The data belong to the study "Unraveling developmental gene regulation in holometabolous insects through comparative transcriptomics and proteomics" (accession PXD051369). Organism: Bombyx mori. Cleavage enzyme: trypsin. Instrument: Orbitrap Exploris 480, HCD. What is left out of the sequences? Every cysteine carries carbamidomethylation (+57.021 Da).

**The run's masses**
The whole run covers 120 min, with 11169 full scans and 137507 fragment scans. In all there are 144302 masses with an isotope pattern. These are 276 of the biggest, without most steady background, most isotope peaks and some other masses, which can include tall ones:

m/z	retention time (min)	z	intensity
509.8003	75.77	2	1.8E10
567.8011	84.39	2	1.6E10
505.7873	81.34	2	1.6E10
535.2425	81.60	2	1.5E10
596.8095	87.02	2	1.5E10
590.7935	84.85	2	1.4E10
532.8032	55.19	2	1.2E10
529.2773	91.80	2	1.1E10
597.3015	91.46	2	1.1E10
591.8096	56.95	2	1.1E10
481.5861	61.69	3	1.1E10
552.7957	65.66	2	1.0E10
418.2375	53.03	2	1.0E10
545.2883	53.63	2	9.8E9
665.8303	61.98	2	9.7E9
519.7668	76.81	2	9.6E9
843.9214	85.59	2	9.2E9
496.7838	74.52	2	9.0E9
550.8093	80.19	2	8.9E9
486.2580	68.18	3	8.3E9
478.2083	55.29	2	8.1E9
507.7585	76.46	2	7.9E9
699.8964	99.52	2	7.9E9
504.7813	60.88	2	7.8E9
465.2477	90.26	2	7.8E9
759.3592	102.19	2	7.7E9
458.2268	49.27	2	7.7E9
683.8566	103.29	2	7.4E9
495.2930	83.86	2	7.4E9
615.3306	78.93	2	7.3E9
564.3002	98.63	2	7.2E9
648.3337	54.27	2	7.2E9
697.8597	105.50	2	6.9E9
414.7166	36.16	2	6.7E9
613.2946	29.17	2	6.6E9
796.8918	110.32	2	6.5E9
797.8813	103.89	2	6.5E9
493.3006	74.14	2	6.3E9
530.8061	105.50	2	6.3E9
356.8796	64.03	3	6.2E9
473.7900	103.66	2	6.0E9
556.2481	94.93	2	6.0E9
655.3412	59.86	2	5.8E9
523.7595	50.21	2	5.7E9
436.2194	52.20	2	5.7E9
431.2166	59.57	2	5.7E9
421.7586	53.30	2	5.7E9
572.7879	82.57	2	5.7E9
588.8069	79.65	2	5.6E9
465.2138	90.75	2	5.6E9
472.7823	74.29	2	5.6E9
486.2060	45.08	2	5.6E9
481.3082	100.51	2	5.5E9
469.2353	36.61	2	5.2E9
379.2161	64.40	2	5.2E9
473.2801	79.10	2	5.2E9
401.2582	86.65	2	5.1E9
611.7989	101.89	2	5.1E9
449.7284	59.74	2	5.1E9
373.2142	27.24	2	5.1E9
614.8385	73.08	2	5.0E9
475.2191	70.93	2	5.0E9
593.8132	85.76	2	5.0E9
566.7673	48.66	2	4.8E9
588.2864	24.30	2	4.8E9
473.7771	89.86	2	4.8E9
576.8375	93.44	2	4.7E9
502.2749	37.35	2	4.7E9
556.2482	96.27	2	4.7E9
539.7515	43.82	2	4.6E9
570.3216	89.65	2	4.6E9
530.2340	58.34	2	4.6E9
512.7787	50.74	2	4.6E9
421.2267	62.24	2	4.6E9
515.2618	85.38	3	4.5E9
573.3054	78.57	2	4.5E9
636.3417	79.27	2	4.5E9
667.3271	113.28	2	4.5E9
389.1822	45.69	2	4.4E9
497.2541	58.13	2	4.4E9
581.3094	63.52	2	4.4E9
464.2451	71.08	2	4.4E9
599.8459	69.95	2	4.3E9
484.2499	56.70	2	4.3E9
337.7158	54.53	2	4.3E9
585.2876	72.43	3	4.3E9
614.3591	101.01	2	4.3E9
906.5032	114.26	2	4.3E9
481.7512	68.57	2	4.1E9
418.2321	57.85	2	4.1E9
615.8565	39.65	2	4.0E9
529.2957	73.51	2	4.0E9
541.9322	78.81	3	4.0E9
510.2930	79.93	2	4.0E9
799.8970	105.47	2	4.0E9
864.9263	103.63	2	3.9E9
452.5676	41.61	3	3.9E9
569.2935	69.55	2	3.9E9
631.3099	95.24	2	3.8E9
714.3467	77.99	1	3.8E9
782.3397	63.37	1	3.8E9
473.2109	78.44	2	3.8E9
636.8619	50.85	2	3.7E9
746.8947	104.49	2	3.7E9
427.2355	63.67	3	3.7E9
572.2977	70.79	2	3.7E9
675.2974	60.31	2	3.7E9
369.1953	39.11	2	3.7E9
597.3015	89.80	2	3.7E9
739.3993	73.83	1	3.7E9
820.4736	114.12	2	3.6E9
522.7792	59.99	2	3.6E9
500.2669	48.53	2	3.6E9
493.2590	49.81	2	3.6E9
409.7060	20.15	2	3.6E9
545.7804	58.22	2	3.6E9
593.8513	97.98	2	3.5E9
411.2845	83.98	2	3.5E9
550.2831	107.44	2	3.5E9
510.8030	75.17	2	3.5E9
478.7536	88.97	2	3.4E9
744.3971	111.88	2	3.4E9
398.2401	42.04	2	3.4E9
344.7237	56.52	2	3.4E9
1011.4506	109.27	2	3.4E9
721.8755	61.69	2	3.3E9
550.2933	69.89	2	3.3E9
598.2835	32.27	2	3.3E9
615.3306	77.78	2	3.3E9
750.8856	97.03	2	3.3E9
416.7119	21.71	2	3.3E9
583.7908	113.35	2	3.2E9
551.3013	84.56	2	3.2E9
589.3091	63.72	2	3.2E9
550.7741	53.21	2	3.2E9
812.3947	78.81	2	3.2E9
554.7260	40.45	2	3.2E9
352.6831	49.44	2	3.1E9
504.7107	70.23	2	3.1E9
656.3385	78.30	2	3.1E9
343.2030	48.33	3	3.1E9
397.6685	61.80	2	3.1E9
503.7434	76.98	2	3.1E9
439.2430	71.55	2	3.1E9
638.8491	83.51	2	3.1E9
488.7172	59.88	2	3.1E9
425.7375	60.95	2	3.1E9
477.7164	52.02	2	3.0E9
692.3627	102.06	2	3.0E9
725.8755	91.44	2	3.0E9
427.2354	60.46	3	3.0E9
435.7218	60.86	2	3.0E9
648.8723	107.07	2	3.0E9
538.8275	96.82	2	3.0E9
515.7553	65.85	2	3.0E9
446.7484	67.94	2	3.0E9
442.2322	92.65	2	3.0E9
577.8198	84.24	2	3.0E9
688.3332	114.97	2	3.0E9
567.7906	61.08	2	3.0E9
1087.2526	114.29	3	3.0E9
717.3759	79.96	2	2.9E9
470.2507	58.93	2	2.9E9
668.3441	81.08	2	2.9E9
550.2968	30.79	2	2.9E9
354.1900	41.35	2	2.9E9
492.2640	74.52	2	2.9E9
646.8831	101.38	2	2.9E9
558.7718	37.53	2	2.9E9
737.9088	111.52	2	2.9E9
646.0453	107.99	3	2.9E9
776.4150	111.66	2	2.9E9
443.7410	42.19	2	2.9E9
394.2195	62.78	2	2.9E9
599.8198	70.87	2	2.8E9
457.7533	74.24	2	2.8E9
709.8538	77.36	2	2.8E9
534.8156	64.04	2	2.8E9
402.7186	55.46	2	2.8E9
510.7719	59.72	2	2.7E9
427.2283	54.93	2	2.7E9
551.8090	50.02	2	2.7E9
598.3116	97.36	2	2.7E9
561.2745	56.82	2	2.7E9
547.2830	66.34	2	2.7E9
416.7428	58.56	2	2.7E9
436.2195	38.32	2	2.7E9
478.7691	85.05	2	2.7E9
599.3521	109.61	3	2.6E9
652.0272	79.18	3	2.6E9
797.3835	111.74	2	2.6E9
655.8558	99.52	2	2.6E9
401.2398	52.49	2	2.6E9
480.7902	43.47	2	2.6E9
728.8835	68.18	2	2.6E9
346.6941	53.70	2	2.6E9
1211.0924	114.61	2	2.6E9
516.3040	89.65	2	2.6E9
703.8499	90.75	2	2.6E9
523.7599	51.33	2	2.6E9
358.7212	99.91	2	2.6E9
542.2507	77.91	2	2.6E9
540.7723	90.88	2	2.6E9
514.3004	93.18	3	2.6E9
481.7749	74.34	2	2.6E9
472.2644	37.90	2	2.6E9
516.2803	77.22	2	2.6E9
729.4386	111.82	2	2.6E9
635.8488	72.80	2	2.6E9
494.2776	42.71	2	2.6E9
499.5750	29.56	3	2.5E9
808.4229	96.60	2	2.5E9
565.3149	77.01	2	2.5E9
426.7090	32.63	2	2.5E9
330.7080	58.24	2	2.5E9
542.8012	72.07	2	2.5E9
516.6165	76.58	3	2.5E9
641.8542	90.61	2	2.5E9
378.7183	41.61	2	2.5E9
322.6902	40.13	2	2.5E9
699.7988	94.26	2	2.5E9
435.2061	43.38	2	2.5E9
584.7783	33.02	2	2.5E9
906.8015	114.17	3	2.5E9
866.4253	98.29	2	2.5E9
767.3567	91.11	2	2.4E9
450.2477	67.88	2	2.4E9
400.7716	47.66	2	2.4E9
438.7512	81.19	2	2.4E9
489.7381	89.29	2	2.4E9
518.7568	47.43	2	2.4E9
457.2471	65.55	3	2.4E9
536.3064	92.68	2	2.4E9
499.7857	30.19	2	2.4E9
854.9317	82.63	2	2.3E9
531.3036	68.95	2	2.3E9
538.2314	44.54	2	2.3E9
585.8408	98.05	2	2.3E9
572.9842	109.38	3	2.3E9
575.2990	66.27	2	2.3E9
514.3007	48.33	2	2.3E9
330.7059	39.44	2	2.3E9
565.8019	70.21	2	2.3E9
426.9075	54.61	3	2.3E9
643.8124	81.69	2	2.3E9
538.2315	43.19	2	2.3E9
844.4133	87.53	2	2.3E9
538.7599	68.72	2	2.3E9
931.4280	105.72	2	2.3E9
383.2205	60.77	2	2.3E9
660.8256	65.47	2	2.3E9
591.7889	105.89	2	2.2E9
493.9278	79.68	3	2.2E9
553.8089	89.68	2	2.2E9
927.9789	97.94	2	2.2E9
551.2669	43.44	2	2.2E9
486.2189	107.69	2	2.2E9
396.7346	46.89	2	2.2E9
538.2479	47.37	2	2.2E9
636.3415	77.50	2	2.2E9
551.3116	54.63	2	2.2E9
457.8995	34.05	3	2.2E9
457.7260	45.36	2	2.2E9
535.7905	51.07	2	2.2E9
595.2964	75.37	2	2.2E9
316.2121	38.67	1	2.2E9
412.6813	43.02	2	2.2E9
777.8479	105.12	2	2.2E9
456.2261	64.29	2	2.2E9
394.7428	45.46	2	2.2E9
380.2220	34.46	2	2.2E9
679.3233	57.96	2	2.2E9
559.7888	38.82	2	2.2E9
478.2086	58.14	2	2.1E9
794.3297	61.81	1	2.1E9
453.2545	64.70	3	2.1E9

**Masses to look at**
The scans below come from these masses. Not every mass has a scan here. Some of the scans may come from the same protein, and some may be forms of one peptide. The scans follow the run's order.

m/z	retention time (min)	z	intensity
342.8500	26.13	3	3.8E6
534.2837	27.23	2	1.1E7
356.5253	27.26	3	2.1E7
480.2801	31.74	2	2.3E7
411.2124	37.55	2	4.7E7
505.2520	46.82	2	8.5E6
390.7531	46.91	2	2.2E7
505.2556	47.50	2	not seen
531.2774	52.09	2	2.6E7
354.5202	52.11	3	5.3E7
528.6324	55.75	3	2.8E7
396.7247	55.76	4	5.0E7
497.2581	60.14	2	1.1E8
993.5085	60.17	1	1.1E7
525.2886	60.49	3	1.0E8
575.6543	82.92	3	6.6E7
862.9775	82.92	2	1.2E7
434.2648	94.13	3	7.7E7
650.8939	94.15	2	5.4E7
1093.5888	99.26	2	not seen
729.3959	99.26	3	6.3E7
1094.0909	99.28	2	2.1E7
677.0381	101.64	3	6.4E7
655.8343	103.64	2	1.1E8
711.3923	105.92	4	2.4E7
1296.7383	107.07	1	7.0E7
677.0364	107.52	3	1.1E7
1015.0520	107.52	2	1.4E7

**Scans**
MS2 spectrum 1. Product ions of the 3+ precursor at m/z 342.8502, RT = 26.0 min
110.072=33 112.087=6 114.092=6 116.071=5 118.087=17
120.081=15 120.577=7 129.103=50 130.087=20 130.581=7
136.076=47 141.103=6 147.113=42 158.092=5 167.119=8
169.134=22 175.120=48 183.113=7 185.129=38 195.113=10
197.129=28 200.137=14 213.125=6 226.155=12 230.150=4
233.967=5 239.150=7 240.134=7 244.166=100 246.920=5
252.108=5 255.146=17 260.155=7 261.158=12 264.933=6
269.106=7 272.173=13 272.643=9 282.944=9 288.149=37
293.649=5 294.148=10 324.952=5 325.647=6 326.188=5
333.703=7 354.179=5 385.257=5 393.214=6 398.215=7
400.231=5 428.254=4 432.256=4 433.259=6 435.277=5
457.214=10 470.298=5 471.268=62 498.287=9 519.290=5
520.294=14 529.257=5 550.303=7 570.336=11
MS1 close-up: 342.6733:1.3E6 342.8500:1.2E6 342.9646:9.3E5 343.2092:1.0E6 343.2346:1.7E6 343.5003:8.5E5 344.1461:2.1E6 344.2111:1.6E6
Identified fragments:
y1	147.113
y2	261.158
y3	398.215
y4	529.257
b2	288.149
b4	498.287
y1-H2O	129.103
y1-NH3	130.087
a2	260.155
H immonium	110.072
R-NH3 immonium	112.087
Leading candidate: RMPLMHNK (near certain)
Source protein: Trifunctional purine biosynthetic protein adenosine-3 (A0A8R1WJ54)

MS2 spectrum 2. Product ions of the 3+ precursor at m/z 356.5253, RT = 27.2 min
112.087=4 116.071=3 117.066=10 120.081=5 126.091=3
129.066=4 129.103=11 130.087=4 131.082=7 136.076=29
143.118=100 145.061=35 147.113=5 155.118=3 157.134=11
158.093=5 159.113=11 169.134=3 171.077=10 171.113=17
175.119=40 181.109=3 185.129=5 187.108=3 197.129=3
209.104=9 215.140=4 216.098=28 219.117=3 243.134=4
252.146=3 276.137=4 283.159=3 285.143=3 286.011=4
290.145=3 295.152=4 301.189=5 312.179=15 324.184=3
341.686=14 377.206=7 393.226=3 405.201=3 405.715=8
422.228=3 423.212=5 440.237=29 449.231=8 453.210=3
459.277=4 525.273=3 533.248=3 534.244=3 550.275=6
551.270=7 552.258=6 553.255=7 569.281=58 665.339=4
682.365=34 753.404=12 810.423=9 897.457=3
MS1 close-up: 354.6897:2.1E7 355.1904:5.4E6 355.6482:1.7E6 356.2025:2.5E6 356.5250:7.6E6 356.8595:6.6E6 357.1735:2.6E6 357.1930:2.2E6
Identified fragments:
y1	175.119
y2	312.179
y3	440.237
y4	569.281
y4^2+	285.143
y5	682.365
y5^2+	341.686
y6	753.404
y6^2+	377.206
y7	810.423
y7^2+	405.715
y8	897.457
y8^2+	449.231
b2	171.113
y1-NH3	158.093
y2-NH3	295.152
y3-H2O	422.228
y3-NH3	423.212
y4-H2O	551.270
y4-NH3	552.258
y4-H2O^2+	276.137
y5-NH3	665.339
a2	143.118
int(SG-CO)	117.066
int(GA)	129.066
int(SG)	145.061
int(AL-CO)	157.134
int(VS-CO)	159.113
int(AL)	185.129
int(VS)	187.108
int(LE-CO)	215.140
int(SGA)	216.098
int(LE)	243.134
R-NH3 immonium	112.087
Leading candidate: AVSGALEQHR (near certain)
Source protein: Trifunctional purine biosynthetic protein adenosine-3 (A0A8R1WJ54)

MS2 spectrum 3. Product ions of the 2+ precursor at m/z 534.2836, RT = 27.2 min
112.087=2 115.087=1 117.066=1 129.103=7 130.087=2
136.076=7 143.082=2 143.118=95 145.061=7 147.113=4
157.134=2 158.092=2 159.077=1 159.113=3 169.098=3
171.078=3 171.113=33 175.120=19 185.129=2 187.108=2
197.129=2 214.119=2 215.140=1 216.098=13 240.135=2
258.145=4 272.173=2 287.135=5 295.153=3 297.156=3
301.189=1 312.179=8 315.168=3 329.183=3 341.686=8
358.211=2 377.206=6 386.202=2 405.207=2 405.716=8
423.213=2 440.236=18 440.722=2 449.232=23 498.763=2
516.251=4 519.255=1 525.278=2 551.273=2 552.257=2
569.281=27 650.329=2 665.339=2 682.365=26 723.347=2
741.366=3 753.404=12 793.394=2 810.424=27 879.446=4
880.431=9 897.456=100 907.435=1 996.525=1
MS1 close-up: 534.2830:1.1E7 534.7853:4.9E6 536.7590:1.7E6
Same neutral mass as scan 2, at another charge and at about the same time. Shared peaks include scan 2's y5, y5^2+, y6, y6^2+, y7, y7^2+, y8 and y8^2+.
Identified fragments:
y1	175.120
y2	312.179
y3	440.236
y4	569.281
y5	682.365
y5^2+	341.686
y6	753.404
y6^2+	377.206
y7	810.424
y7^2+	405.716
y8	897.456
y8^2+	449.232
y9	996.525
y9^2+	498.763
b2	171.113
b3	258.145
b4	315.168
b5	386.202
y1-NH3	158.092
y2-NH3	295.153
y3-NH3	423.213
y4-H2O	551.273
y4-NH3	552.257
y5-NH3	665.339
y7-NH3	793.394
y8-H2O	879.446
y8-NH3	880.431
y8-NH3^2+	440.722
b3-H2O	240.135
b4-H2O	297.156
a2	143.118
a5	358.211
p-H2O^2+	525.278
int(SG-CO)	117.066
int(SG)	145.061
int(AL-CO)	157.134
int(VS-CO)	159.113
int(VS-H2O)	169.098
int(AL)	185.129
int(VS)	187.108
int(SGA)	216.098
int(SGAL)	329.183
R-NH3 immonium	112.087
Leading candidate: AVSGALEQHR (near certain)
Source protein: Trifunctional purine biosynthetic protein adenosine-3 (A0A8R1WJ54)

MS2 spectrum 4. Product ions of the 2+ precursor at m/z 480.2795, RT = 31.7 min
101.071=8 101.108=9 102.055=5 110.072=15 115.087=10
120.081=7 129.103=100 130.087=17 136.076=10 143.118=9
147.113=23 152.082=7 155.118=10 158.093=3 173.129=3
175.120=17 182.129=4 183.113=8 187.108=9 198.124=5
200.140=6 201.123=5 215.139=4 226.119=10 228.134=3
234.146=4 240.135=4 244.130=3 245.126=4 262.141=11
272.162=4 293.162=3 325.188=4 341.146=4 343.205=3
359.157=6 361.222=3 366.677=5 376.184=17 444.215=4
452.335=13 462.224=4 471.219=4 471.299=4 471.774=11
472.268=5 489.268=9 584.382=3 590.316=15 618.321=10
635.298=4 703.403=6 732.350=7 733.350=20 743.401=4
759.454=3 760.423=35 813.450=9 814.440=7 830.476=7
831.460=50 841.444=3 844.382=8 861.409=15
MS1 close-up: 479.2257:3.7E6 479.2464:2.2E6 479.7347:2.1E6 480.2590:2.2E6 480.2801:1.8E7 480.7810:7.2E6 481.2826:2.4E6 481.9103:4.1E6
Identified fragments:
y1	147.113
y2	262.141
y3	376.184
y4	489.268
y5	590.316
y6	703.403
y7	760.423
y8	831.460
b2	200.140
b5	471.299
b6	584.382
b8	813.450
y1-H2O	129.103
y1-NH3	130.087
y2-H2O	244.130
y3-NH3	359.157
y7-NH3	743.401
y8-NH3	814.440
b2-H2O	182.129
b2-NH3	183.113
b3-NH3	240.135
a1	101.108
int(LT)	215.139
int(LN)	228.134
int(GLT)	272.162
Leading candidate: KAGLTLNDK (near certain)
Source protein: Trifunctional purine biosynthetic protein adenosine-3 (A0A8R1WJ54)

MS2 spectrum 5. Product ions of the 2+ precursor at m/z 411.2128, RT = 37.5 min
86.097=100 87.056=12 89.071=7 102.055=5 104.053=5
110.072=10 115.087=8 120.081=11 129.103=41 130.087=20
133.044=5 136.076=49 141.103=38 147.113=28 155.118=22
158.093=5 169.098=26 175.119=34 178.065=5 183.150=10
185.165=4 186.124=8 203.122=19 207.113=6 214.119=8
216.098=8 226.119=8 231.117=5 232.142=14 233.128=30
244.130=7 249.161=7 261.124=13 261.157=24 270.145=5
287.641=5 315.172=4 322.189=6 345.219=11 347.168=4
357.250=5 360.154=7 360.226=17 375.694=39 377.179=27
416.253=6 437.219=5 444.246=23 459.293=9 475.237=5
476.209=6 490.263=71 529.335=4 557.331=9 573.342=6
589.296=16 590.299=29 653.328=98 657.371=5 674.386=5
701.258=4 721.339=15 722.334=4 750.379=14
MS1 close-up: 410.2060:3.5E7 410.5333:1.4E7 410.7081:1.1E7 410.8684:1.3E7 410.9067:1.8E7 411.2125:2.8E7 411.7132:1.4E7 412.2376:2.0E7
Identified fragments:
y1	175.119
y3	377.179
y4	490.263
y5	653.328
y6	750.379
y6^2+	375.694
b2	169.098
y1-NH3	158.093
y3-NH3	360.154
a2	141.103
int(PY-CO)	233.128
int(PY)	261.124
L/I immonium	86.097
Y immonium	136.076
Leading candidate: APYLSDR (near certain)
Source protein: Trifunctional purine biosynthetic protein adenosine-3 (A0A8R1WJ54)
Probably mixed in: KSEVITNVVNK, 3+, precursor 410.91. Ions: y1 147.113, y2 261.157, y3 360.226, b4 444.246, y4 459.293, b5 557.331, y6 674.386

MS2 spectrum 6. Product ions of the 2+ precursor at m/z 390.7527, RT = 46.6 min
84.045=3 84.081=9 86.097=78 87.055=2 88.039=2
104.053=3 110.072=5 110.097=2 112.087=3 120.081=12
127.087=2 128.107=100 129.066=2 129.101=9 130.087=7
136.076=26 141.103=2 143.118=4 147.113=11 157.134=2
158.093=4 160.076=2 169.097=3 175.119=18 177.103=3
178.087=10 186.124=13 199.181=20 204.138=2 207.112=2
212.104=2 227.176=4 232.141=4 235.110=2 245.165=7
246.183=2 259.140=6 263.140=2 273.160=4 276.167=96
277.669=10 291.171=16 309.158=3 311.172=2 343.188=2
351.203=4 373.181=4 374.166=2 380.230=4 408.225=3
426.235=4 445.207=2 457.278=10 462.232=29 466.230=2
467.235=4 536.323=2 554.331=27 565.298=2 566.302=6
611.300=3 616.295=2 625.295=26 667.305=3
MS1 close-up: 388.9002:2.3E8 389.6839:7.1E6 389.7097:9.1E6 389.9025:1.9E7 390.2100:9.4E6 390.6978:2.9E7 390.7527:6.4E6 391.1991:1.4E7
Identified fragments:
y1	147.113
y2	246.183
y4	457.278
y5	554.331
y5^2+	277.669
b2	227.176
y1-H2O	129.101
y1-NH3	130.087
a2	199.181
int(PPN)	309.158
int(PNV)	311.172
int(PPNV)	408.225
K-NH3 immonium	84.081
L/I immonium	86.097
N immonium	87.055
Leading candidate: ILPPNVK (toss-up)
Source protein: Trifunctional purine biosynthetic protein adenosine-3 (A0A8R1WJ54), if the peptide is right

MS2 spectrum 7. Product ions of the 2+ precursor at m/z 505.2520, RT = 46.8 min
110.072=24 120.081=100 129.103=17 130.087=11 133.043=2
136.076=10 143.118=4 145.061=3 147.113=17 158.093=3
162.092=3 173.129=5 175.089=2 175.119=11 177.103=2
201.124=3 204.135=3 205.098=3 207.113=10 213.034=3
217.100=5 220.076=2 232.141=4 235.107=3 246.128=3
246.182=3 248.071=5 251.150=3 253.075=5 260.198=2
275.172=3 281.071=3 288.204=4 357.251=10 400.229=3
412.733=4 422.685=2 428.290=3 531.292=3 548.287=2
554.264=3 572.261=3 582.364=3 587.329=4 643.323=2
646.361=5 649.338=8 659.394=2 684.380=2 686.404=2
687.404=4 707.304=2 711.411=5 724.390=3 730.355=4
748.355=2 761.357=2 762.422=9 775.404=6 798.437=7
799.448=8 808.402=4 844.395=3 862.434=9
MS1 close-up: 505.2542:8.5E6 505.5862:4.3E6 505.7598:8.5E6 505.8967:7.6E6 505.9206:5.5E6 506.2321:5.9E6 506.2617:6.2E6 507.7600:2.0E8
Identified fragments:
y1	147.113
y2	260.198
y3	357.251
y4	428.290
y6	646.361
y7	775.404
y8	862.434
b2	235.107
y1-H2O	129.103
y1-NH3	130.087
y6-CH4SO	582.364
y7-CH4SO	711.411
y8-CH4SO	798.437
b2-H2O	217.100
a2	207.113
F immonium	120.081
Leading candidate: FSEAM(+15.99)APLK (very likely)
Source protein: Trifunctional purine biosynthetic protein adenosine-3 (A0A8R1WJ54)

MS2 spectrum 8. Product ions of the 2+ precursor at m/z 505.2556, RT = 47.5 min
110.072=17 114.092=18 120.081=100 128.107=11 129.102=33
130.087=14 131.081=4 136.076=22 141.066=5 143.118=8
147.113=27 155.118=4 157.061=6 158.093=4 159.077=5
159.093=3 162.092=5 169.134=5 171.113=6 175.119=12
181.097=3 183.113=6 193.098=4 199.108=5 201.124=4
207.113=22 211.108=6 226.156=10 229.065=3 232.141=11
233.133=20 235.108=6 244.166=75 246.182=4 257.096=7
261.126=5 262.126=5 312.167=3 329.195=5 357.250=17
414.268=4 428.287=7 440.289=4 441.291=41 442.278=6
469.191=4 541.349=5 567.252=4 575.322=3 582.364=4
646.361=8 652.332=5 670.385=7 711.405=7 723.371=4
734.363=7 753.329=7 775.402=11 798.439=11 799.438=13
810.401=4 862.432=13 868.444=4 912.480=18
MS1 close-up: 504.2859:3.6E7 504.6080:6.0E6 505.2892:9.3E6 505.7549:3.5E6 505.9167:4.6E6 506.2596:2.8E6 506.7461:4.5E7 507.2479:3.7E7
The same precursor as scan 7. Recurring here: that scan's b2, y1, y3, y4, y6, y7 and y8.
Identified fragments:
y1	147.113
y3	357.250
y4	428.287
y5	575.322
y6	646.361
y7	775.402
y8	862.432
b2	235.108
y1-H2O	129.102
y1-NH3	130.087
y6-CH4SO	582.364
y7-CH4SO	711.405
y8-CH4SO	798.439
a2	207.113
F immonium	120.081
Leading candidate: FSEAM(+15.99)APLK (very likely)
Source protein: Trifunctional purine biosynthetic protein adenosine-3 (A0A8R1WJ54)

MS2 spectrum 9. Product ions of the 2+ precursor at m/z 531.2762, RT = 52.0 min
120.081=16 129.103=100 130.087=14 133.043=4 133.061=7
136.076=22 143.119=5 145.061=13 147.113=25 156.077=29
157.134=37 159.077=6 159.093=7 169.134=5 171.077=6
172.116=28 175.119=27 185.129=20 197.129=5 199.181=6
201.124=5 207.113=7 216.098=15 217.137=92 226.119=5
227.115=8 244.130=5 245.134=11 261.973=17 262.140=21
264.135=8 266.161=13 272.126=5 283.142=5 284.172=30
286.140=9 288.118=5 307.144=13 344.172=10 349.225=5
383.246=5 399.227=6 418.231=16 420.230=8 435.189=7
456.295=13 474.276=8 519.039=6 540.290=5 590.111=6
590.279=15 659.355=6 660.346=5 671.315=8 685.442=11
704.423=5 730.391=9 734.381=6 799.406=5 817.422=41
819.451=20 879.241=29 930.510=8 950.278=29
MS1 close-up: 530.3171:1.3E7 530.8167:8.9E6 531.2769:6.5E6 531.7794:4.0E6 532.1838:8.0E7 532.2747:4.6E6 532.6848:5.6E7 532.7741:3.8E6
Identified fragments:
y1	147.113
y2	284.172
y3	383.246
y5	659.355
y6	730.391
y7	817.422
y8	930.510
b2	245.134
y1-H2O	129.103
y1-NH3	130.087
y2-H2O	266.161
y7-H2O	799.406
a2	217.137
int(SAEF)	435.189
F immonium	120.081
Leading candidate: MLSAEFVHK (near certain)
Source protein: Trifunctional purine biosynthetic protein adenosine-3 (A0A8R1WJ54)

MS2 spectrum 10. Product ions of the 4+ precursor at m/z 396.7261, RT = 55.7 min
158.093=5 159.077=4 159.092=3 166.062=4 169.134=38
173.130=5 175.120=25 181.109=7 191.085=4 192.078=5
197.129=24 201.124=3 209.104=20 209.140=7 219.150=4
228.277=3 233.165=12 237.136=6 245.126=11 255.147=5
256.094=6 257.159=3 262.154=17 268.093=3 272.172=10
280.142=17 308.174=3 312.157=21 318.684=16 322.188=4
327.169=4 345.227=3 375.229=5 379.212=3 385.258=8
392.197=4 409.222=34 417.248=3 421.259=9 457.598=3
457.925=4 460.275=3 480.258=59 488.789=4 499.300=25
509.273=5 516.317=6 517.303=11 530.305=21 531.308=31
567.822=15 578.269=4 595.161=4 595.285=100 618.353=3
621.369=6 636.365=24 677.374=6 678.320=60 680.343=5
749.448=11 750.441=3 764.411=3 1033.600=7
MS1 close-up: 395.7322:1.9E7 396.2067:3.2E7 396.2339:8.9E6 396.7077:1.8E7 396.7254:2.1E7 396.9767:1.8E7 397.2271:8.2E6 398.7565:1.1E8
Identified fragments:
y1	175.120
y2	272.172
y3	385.258
y4	499.300
y5	636.365
y5^2+	318.684
y6	749.448
y6^2+	375.229
y8^2+	460.275
y9^2+	488.789
y10	1033.600
y10^2+	517.303
y11^2+	567.822
y13^3+	457.598
y1-NH3	158.093
y2-NH3	255.147
y13-NH3^2+	677.374
b10-H2O^2+	409.222
int(AAH)	280.142
int(AHV)	308.174
int(AAHV)	379.212
int(GLLH)	421.259
Leading candidate: AAAHVTGGGLLHNLPR (near certain)
Source protein: Trifunctional purine biosynthetic protein adenosine-3 (A0A8R1WJ54)

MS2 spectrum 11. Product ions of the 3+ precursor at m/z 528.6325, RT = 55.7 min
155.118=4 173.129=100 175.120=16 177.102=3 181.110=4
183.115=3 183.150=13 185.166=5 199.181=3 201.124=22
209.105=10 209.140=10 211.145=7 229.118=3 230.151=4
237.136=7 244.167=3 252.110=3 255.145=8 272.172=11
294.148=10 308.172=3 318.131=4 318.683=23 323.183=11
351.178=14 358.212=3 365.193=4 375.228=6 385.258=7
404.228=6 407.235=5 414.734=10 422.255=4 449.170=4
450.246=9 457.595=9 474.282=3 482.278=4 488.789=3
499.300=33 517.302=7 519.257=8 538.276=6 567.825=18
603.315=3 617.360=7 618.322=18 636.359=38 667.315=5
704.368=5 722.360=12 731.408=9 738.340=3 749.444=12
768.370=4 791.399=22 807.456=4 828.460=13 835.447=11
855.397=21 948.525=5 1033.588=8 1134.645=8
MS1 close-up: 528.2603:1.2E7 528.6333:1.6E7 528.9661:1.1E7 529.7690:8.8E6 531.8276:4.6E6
The same neutral mass as scan 10, in a different charge state and at about the same time. The peaks in common include that scan's y5^2+, y6, y6^2+, y9^2+, y10, y10^2+, y11^2+ and y13^3+.
Identified fragments:
y1	175.120
y2	272.172
y3	385.258
y4	499.300
y5	636.359
y5^2+	318.683
y6	749.444
y6^2+	375.228
y9^2+	488.789
y10	1033.588
y10^2+	517.302
y11	1134.645
y11^2+	567.825
y12^2+	617.360
y13^3+	457.595
b4	351.178
b5	450.246
b9	722.360
b10	835.447
b11	948.525
y2-NH3	255.145
y4-NH3	482.278
a4	323.183
a5	422.255
int(AHV)	308.172
int(LHN)	365.193
Leading candidate: AAAHVTGGGLLHNLPR (near certain)
Source protein: Trifunctional purine biosynthetic protein adenosine-3 (A0A8R1WJ54)
Probably mixed in: IDPLVDTQR, 2+, precursor 528.79. Ions: b2 229.118, y3 404.228, y4 519.257, y5 618.322, y6 731.408, y7 828.460

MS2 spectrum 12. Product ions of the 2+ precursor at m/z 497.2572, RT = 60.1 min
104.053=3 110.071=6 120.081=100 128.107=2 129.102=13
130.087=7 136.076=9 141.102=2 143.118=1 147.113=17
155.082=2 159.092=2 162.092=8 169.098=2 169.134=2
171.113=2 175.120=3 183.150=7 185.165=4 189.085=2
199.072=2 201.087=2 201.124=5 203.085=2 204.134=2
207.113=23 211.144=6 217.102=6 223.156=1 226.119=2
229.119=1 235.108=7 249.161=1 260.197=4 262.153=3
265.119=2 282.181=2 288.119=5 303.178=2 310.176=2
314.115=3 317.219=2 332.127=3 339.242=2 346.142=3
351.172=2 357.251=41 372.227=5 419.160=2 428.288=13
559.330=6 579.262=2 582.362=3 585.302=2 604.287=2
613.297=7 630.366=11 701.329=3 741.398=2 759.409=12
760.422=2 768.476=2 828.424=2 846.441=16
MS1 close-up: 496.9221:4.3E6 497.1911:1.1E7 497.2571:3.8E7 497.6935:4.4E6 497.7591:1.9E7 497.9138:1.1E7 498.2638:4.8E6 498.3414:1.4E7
Compared with scan 7, this peptide measures about 15.99 Da lighter. Shared peaks include scan 7's b2, y1, y2, y3 and y4. Moved by the same mass: scan 7's y6 to 630.366, y7 to 759.409, y8 to 846.441.
Identified fragments:
y1	147.113
y2	260.197
y3	357.251
y4	428.288
y5	559.330
y6	630.366
y7	759.409
y8	846.441
b2	235.108
y1-H2O	129.102
y1-NH3	130.087
y3-H2O	339.242
y7-H2O	741.398
y8-H2O	828.424
b3-H2O	346.142
a2	207.113
int(AP-CO)	141.102
int(AP)	169.098
int(PL-CO)	183.150
int(EA)	201.087
int(AM)	203.085
int(PL)	211.144
int(APL)	282.181
int(SEA)	288.119
int(EAM-H2O)	314.115
int(EAM)	332.127
int(SEAM)	419.160
M immonium	104.053
F immonium	120.081
Leading candidate: FSEAMAPLK (near certain)
Source protein: Trifunctional purine biosynthetic protein adenosine-3 (A0A8R1WJ54)

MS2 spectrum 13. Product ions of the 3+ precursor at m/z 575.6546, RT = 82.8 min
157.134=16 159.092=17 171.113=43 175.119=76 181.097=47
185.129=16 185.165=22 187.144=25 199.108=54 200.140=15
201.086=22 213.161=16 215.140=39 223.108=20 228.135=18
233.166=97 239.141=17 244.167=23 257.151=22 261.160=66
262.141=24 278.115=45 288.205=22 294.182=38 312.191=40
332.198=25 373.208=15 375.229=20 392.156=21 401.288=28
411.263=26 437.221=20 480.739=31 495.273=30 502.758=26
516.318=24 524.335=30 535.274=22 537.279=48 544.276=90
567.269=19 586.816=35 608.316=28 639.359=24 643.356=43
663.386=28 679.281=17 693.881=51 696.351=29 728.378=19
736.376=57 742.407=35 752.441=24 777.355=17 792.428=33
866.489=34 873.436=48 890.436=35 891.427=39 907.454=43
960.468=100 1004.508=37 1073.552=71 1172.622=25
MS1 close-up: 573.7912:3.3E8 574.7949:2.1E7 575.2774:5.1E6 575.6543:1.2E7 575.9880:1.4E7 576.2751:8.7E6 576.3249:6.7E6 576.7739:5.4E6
Identified fragments:
y1	175.119
y5	608.316
y6	736.376
y7	873.436
y7^2+	437.221
y8	960.468
y8^2+	480.739
y9	1073.552
y9^2+	537.279
y10	1172.622
y10^2+	586.816
y11^2+	643.356
y12^2+	693.881
y13^2+	742.407
y13^3+	495.273
int(IPT-H2O)	294.182
int(IPT)	312.191
int(PTLV)	411.263
Leading candidate: AGIPTLVLSHQQFASR (near certain)
Source protein: Trifunctional purine biosynthetic protein adenosine-3 (A0A8R1WJ54)
Probably mixed in: M(+15.99)PDEFDILR, 2+, precursor 576.27. Ions: y2 288.205, y3 401.288, y4 516.318, y5 663.386, y6 792.428, y7 907.454, y8 1004.508

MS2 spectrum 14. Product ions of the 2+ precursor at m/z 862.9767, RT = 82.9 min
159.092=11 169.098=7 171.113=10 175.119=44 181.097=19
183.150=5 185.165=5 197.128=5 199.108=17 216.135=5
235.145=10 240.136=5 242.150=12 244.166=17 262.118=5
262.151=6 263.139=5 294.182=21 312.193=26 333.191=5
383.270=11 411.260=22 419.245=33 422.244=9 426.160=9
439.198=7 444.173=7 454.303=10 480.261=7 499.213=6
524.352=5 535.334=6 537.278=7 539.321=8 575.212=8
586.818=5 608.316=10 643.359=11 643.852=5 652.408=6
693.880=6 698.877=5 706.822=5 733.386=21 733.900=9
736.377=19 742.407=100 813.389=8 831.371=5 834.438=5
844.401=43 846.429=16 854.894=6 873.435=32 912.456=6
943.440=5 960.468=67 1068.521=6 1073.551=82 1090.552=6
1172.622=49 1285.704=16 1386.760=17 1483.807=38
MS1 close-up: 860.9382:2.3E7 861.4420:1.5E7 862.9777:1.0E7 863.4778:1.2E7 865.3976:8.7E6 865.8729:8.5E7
Same neutral mass as scan 13, in a different charge state and at about the same time. Recurring here: scan 13's y8, y9, y9^2+, y10, y10^2+, y11^2+, y12^2+ and y13^2+.
Identified fragments:
y1	175.119
y2	262.151
y3	333.191
y4	480.261
y5	608.316
y6	736.377
y7	873.435
y8	960.468
y9	1073.551
y9^2+	537.278
y10	1172.622
y10^2+	586.818
y11	1285.704
y11^2+	643.359
y12	1386.760
y12^2+	693.880
y13	1483.807
y13^2+	742.407
b3	242.150
b7	652.408
y8-NH3	943.440
y13-NH3^2+	733.900
b5-H2O	422.244
int(GI)	171.113
int(PT-H2O)	181.097
int(PT)	199.108
int(IPT-H2O)	294.182
int(IPT)	312.193
int(PTLV)	411.260
Leading candidate: AGIPTLVLSHQQFASR (near certain)
Source protein: Trifunctional purine biosynthetic protein adenosine-3 (A0A8R1WJ54)

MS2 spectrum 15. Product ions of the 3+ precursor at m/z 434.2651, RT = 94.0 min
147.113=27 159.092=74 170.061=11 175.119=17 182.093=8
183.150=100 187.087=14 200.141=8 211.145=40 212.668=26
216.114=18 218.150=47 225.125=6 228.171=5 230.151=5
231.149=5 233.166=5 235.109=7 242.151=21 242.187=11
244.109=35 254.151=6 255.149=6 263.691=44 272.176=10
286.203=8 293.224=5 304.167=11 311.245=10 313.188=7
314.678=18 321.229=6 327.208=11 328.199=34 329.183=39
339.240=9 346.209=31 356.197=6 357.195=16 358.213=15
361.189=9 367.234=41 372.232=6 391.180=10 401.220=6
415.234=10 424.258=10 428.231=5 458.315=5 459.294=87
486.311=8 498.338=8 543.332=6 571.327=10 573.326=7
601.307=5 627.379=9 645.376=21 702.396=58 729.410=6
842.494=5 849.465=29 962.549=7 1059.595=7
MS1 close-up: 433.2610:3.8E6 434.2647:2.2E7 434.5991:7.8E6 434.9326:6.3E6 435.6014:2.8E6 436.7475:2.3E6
Identified fragments:
y1	147.113
y2	218.150
y3	346.209
y4	459.294
y4^2+	230.151
y5	645.376
y6	702.396
y7	849.465
y8	962.549
y9	1059.595
b2	242.187
b3	339.240
b7	842.494
y2-H2O	200.141
y3-H2O	328.199
y3-NH3	329.183
y5-NH3^2+	314.678
b3-H2O	321.229
a3	311.245
int(PI-CO)	183.150
int(PI)	211.145
int(GW-CO)	216.114
int(LQ)	242.151
int(GW)	244.109
int(LQA)	313.188
int(GWL)	357.195
int(PIF)	358.213
int(FGW)	391.180
int(PIFG)	415.234
int(WLQ)	428.231
int(KPIF)	486.311
W immonium	159.092
Leading candidate: IKPIFGWLQAK (near certain)
Source protein: Trifunctional purine biosynthetic protein adenosine-3 (A0A8R1WJ54)

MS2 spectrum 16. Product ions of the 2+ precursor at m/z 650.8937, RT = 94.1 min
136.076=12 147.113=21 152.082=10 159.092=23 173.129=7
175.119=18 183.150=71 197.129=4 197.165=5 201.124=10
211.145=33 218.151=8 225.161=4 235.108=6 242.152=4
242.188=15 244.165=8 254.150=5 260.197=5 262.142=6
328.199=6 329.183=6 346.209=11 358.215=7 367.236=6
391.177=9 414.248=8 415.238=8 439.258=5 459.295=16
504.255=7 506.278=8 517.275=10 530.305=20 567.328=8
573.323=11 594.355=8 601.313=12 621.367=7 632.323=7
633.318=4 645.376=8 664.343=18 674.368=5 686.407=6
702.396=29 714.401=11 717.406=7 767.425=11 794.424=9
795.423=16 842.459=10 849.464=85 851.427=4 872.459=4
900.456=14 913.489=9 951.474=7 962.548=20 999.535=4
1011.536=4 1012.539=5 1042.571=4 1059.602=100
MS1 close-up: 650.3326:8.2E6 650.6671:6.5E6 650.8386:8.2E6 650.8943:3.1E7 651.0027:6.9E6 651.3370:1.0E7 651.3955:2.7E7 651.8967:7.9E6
Same neutral mass as scan 15, at another charge and at about the same time. The peaks in common include scan 15's y2, y3, y4, y5, y6, y7, y8 and y9.
Identified fragments:
y1	147.113
y2	218.151
y3	346.209
y4	459.295
y5	645.376
y6	702.396
y7	849.464
y8	962.548
y9	1059.602
y9^2+	530.305
y10^2+	594.355
b2	242.188
y2-NH3	201.124
y3-H2O	328.199
y3-NH3	329.183
y9-NH3	1042.571
b2-NH3	225.161
int(PI-CO)	183.150
int(PI)	211.145
int(LQ)	242.152
int(PIF)	358.215
int(FGW)	391.177
int(PIFG)	415.238
int(PIFGW)	601.313
int(PIFGWL)	714.401
W immonium	159.092
Leading candidate: IKPIFGWLQAK (near certain)
Source protein: Trifunctional purine biosynthetic protein adenosine-3 (A0A8R1WJ54)

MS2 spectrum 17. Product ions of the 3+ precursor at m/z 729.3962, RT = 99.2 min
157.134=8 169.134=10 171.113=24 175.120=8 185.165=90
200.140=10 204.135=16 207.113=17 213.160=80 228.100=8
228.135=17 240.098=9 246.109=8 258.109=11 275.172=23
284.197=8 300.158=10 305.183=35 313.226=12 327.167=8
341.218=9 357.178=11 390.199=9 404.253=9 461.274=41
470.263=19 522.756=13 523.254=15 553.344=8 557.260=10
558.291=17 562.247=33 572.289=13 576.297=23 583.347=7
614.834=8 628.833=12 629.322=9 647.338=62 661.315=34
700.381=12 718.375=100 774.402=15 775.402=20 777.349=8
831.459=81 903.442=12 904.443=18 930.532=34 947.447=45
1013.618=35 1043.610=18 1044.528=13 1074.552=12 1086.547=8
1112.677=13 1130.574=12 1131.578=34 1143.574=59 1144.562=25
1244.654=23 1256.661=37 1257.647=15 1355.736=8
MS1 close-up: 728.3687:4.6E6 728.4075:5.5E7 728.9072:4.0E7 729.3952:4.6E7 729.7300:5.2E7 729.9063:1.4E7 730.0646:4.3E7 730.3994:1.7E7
Identified fragments:
y3	305.183
y4	404.253
y5	461.274
y6	576.297
y7	647.338
y8	718.375
y9	831.459
y10	930.532
y11	1043.610
b2	171.113
b3	300.158
b5	557.260
b8	947.447
b9^2+	522.756
b10	1143.574
b10^2+	572.289
b11	1256.661
b11^2+	628.833
b12	1355.736
y6-H2O	558.291
y7-H2O	629.322
int(VL-CO)	185.165
int(VL)	213.160
int(EQ-H2O)	240.098
int(EQ)	258.109
int(VLA)	284.197
int(VEQ)	357.178
b9^2+ 13C	523.254
Leading candidate: AVEQEFKDPVLVLAADGVGTK (near certain)
Source protein: Trifunctional purine biosynthetic protein adenosine-3 (A0A8R1WJ54)

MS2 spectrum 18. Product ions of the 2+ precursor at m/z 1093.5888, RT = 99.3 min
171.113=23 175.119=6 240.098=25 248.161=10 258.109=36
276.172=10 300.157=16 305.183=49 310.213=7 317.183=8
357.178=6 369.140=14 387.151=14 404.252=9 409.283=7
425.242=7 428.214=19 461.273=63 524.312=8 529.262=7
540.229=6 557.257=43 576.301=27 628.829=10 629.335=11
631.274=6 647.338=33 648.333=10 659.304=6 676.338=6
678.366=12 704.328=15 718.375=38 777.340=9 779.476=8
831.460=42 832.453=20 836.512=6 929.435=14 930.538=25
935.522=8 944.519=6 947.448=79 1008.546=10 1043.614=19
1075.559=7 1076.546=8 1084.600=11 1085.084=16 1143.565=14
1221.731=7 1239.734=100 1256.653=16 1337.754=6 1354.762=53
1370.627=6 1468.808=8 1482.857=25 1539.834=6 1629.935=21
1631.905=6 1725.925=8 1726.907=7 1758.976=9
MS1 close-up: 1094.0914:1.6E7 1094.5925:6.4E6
The same neutral mass as scan 17, in a different charge state and at about the same time. Shared peaks include that scan's y3, y4, y5, y6, y7, y8, y9 and y11.
Identified fragments:
y2	248.161
y3	305.183
y4	404.252
y5	461.273
y6	576.301
y7	647.338
y8	718.375
y9	831.460
y11	1043.614
y13	1239.734
y14	1354.762
y15	1482.857
y16	1629.935
y17	1758.976
y19^2+	1008.546
b2	171.113
b3	300.157
b4	428.214
b5	557.257
b6	704.328
b8	947.448
b10	1143.565
b11	1256.653
b11^2+	628.829
b12^2+	678.366
b13	1468.808
b14	1539.834
b16	1725.925
y13-H2O	1221.731
b5-NH3	540.229
b8-H2O	929.435
a5	529.262
p-NH3^2+	1085.084
int(EQ-H2O)	240.098
int(EQ)	258.109
int(FK)	276.172
int(PVL)	310.213
int(VEQ)	357.178
int(EQE-H2O)	369.140
int(EQE)	387.151
int(PVLV)	409.283
int(DPVL)	425.242
b11^2+ 13C	629.335
Leading candidate: AVEQEFKDPVLVLAADGVGTK (near certain)
Source protein: Trifunctional purine biosynthetic protein adenosine-3 (A0A8R1WJ54)

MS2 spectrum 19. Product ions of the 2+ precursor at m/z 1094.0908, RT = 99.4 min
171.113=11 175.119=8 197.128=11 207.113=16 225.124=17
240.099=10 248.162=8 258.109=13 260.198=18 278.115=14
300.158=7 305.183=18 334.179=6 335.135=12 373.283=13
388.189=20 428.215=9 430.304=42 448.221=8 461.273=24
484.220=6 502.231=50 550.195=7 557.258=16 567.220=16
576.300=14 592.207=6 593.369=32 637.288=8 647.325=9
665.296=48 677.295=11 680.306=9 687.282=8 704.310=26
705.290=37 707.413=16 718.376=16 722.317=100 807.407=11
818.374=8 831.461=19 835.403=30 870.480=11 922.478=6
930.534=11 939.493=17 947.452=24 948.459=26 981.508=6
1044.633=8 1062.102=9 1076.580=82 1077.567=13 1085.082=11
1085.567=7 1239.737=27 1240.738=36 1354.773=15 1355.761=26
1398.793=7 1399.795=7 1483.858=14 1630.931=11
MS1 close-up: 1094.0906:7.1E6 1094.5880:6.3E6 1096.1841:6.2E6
Identified fragments:
y2	248.162
y3	305.183
y5	461.273
y6	576.300
y8	718.376
y9	831.461
y10	930.534
y13	1239.737
y14	1354.773
b2	171.113
b3	300.158
b4	428.215
b5	557.258
b8	947.452
p-NH3^2+	1085.082
int(AAD)	258.109
b8 13C	948.459
y13 13C	1240.738
Leading candidate: AVEQEFKDPVLVLAADGVGTK with an M+1 precursor (near certain)
Source protein: Trifunctional purine biosynthetic protein adenosine-3 (A0A8R1WJ54)

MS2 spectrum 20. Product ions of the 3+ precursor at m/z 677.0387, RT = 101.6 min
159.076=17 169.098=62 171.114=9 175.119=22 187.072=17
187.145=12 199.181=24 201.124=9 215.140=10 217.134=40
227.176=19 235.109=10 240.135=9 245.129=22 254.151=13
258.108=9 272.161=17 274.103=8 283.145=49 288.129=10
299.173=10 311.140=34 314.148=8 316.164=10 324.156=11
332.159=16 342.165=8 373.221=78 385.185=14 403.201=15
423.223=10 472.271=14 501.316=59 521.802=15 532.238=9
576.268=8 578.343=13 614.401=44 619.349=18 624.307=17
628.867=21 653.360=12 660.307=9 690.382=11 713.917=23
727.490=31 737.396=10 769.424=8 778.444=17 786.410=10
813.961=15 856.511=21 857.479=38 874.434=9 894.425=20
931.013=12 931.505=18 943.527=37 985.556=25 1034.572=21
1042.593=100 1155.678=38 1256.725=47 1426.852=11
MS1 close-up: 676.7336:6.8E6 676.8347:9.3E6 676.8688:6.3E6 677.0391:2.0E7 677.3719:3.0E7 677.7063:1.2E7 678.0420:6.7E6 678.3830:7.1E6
Identified fragments:
y1	175.119
y3	373.221
y4	501.316
y5	614.401
y6	727.490
y9	1042.593
y9^2+	521.802
y10	1155.678
y10^2+	578.343
y11	1256.725
y11^2+	628.867
y13^2+	713.917
y14^2+	778.444
y15^2+	813.961
y16^2+	857.479
y17^2+	931.013
y18^3+	653.360
b2	169.098
b3	316.164
b4	403.201
b7	660.307
b9	874.434
b4-H2O	385.185
int(SA)	159.076
int(GL)	171.114
int(EG)	187.072
int(LT-CO)	187.145
int(LI-CO)	199.181
int(LT)	215.140
int(PF-CO)	217.134
int(LI)	227.176
int(FS)	235.109
int(PF)	245.129
int(GLT-H2O)	254.151
int(AEG)	258.108
int(GLT)	272.161
int(PFS-H2O)	314.148
int(PFS)	332.159
Leading candidate: APFSAEGLTLGEELIKPTR (near certain)
Source protein: Trifunctional purine biosynthetic protein adenosine-3 (A0A8R1WJ54)

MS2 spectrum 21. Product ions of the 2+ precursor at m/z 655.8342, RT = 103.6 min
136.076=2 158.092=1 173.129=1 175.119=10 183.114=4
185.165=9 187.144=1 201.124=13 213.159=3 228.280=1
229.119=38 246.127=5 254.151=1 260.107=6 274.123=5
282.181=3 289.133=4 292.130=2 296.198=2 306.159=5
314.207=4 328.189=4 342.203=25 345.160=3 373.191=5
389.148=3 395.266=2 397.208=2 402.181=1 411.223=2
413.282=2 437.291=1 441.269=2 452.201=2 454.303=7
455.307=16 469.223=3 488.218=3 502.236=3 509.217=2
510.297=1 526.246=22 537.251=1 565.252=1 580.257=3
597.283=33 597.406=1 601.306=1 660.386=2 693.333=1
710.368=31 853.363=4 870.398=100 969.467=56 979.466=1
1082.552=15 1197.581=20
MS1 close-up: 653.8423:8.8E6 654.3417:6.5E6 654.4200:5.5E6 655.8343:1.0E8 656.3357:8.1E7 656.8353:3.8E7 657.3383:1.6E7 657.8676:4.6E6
Identified fragments:
y1	175.119
y2	306.159
y3	469.223
y4	526.246
y5	597.283
y6	710.368
y7	870.398
y8	969.467
y9	1082.552
y10	1197.581
b2	229.119
b3	342.203
b4	441.269
b5	601.306
y1-NH3	158.092
y2-NH3	289.133
y3-NH3	452.201
y4-NH3	509.217
y5-NH3	580.257
a2	201.124
a3	314.207
int(IV-CO)	185.165
int(IV)	213.159
int(CL-CO)	246.127
int(VC)	260.107
int(CL)	274.123
int(AGY)	292.130
int(DIV)	328.189
int(CLA)	345.160
int(IVC)	373.191
int(CLAG)	402.181
int(DIVC)	488.218
Y immonium	136.076
Leading candidate: IDIVCLAGYMR (near certain)
Source protein: Trifunctional purine biosynthetic protein adenosine-3 (A0A8R1WJ54)

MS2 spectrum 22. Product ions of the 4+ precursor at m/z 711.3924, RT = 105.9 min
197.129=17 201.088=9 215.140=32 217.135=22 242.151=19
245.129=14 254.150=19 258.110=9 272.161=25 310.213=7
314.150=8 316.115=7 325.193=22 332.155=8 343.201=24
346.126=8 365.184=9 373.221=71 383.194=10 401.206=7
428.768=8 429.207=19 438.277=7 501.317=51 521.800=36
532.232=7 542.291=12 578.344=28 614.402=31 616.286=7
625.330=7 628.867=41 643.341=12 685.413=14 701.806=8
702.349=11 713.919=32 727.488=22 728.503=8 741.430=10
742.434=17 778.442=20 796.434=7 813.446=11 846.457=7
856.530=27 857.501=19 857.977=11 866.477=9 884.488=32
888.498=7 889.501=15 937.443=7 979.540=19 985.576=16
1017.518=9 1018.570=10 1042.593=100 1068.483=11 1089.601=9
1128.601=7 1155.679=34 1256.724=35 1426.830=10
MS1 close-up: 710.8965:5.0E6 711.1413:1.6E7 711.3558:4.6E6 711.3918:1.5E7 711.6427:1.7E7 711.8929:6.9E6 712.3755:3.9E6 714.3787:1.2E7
Identified fragments:
y3	373.221
y4	501.317
y5	614.402
y6	727.488
y7	856.530
y7^2+	428.768
y8	985.576
y9	1042.593
y9^2+	521.800
y10	1155.679
y10^2+	578.344
y11	1256.724
y11^2+	628.867
y12^2+	685.413
y13	1426.830
y13^2+	713.919
y14^2+	778.442
y18^2+	979.540
b3	242.151
b4	343.201
b8	813.446
b9	884.488
b11	1128.601
b4-H2O	325.193
b5-H2O	438.277
b8-NH3	796.434
b9-H2O	866.477
int(LT-H2O)	197.129
int(AE)	201.088
int(LT)	215.140
int(PF-CO)	217.135
int(PF)	245.129
int(GLT-H2O)	254.150
int(AEG)	258.110
int(GLT)	272.161
int(GEE)	316.115
int(EGLT)	401.206
Leading candidate: AGLTLNDKAPFSAEGLTLGEELIKPTR with an M+1 precursor (near certain)
Source protein: Trifunctional purine biosynthetic protein adenosine-3 (A0A8R1WJ54)

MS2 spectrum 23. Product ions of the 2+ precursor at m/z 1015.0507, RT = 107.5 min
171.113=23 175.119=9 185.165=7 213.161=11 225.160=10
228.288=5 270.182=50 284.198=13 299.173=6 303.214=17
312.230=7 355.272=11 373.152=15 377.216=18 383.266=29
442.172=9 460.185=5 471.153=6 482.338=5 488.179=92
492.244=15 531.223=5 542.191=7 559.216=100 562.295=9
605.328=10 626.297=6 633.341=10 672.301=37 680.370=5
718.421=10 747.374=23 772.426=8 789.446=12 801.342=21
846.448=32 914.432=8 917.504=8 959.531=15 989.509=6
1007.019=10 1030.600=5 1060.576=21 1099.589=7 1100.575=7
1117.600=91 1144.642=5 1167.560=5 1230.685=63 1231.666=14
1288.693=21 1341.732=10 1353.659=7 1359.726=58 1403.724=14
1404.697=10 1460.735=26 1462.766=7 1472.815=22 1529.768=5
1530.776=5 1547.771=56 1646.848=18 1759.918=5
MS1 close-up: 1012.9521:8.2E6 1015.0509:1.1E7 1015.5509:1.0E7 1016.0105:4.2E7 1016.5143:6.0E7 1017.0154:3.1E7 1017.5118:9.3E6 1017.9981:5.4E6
Identified fragments:
y1	175.119
y3	377.216
y4	492.244
y5	605.328
y6	718.421
y7	789.446
y8	917.504
y9	1030.600
y10	1144.642
y11	1231.666
y12	1288.693
y13	1403.724
y14	1460.735
y15	1547.771
y16	1646.848
y17	1759.918
b2	171.113
b3	270.182
b4	383.266
b5	482.338
y7-NH3	772.426
y15-H2O	1529.768
a4	355.272
int(AVL)	284.198
int(VLV)	312.230
y15-H2O 13C	1530.776
Leading candidate: VAVLVSGN(+0.98)GSNLQALIDTTR (near certain)
Source protein: Trifunctional purine biosynthetic protein adenosine-3 (A0A8R1WJ54)

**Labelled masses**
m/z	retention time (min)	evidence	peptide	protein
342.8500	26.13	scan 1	RMPLMHNK	Trifunctional purine biosynthetic protein adenosine-3 (A0A8R1WJ54)
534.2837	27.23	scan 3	AVSGALEQHR	Trifunctional purine biosynthetic protein adenosine-3 (A0A8R1WJ54)
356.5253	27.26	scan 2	AVSGALEQHR	Trifunctional purine biosynthetic protein adenosine-3 (A0A8R1WJ54)
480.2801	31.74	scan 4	KAGLTLNDK	Trifunctional purine biosynthetic protein adenosine-3 (A0A8R1WJ54)
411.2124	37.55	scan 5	APYLSDR	Trifunctional purine biosynthetic protein adenosine-3 (A0A8R1WJ54)
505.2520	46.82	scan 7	FSEAM(+15.99)APLK	Trifunctional purine biosynthetic protein adenosine-3 (A0A8R1WJ54)
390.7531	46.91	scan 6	ILPPNVK (only a guess)	Trifunctional purine biosynthetic protein adenosine-3 (A0A8R1WJ54), if the peptide is right
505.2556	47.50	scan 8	FSEAM(+15.99)APLK	Trifunctional purine biosynthetic protein adenosine-3 (A0A8R1WJ54)
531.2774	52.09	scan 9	MLSAEFVHK	Trifunctional purine biosynthetic protein adenosine-3 (A0A8R1WJ54)
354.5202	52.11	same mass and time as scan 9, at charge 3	MLSAEFVHK	Trifunctional purine biosynthetic protein adenosine-3 (A0A8R1WJ54)
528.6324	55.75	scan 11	AAAHVTGGGLLHNLPR	Trifunctional purine biosynthetic protein adenosine-3 (A0A8R1WJ54)
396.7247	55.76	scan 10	AAAHVTGGGLLHNLPR	Trifunctional purine biosynthetic protein adenosine-3 (A0A8R1WJ54)
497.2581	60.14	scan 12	FSEAMAPLK	Trifunctional purine biosynthetic protein adenosine-3 (A0A8R1WJ54)
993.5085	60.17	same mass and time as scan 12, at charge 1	FSEAMAPLK	Trifunctional purine biosynthetic protein adenosine-3 (A0A8R1WJ54)
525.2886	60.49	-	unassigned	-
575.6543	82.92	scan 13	AGIPTLVLSHQQFASR	Trifunctional purine biosynthetic protein adenosine-3 (A0A8R1WJ54)
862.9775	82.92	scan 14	AGIPTLVLSHQQFASR	Trifunctional purine biosynthetic protein adenosine-3 (A0A8R1WJ54)
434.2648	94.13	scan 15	IKPIFGWLQAK	Trifunctional purine biosynthetic protein adenosine-3 (A0A8R1WJ54)
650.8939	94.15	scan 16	IKPIFGWLQAK	Trifunctional purine biosynthetic protein adenosine-3 (A0A8R1WJ54)
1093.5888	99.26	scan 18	AVEQEFKDPVLVLAADGVGTK	Trifunctional purine biosynthetic protein adenosine-3 (A0A8R1WJ54)
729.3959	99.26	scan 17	AVEQEFKDPVLVLAADGVGTK	Trifunctional purine biosynthetic protein adenosine-3 (A0A8R1WJ54)
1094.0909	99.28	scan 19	AVEQEFKDPVLVLAADGVGTK with an M+1 precursor	Trifunctional purine biosynthetic protein adenosine-3 (A0A8R1WJ54)
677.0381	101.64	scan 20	APFSAEGLTLGEELIKPTR	Trifunctional purine biosynthetic protein adenosine-3 (A0A8R1WJ54)
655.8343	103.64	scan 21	IDIVCLAGYMR	Trifunctional purine biosynthetic protein adenosine-3 (A0A8R1WJ54)
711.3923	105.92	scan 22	AGLTLNDKAPFSAEGLTLGEELIKPTR with an M+1 precursor	Trifunctional purine biosynthetic protein adenosine-3 (A0A8R1WJ54)
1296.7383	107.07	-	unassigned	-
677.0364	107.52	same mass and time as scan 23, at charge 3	VAVLVSGN(+0.98)GSNLQALIDTTR	Trifunctional purine biosynthetic protein adenosine-3 (A0A8R1WJ54)
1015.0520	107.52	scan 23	VAVLVSGN(+0.98)GSNLQALIDTTR	Trifunctional purine biosynthetic protein adenosine-3 (A0A8R1WJ54)

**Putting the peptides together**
- Scans 1, 2, 3, 4, 5, 7, 8, 9, 10, 11, 12, 13, 14, 15, 16, 17, 18, 19, 20, 21, 22 and 23: 14 peptides of Trifunctional purine biosynthetic protein adenosine-3 (A0A8R1WJ54). These scans cover residues 709-719, 778-793, 846-866, 1000-1027, 1044-1059, 1155-1162, 1164-1183, 1212-1227 and 1233-1262 of its 1364 residues. Scan 6 may belong here too.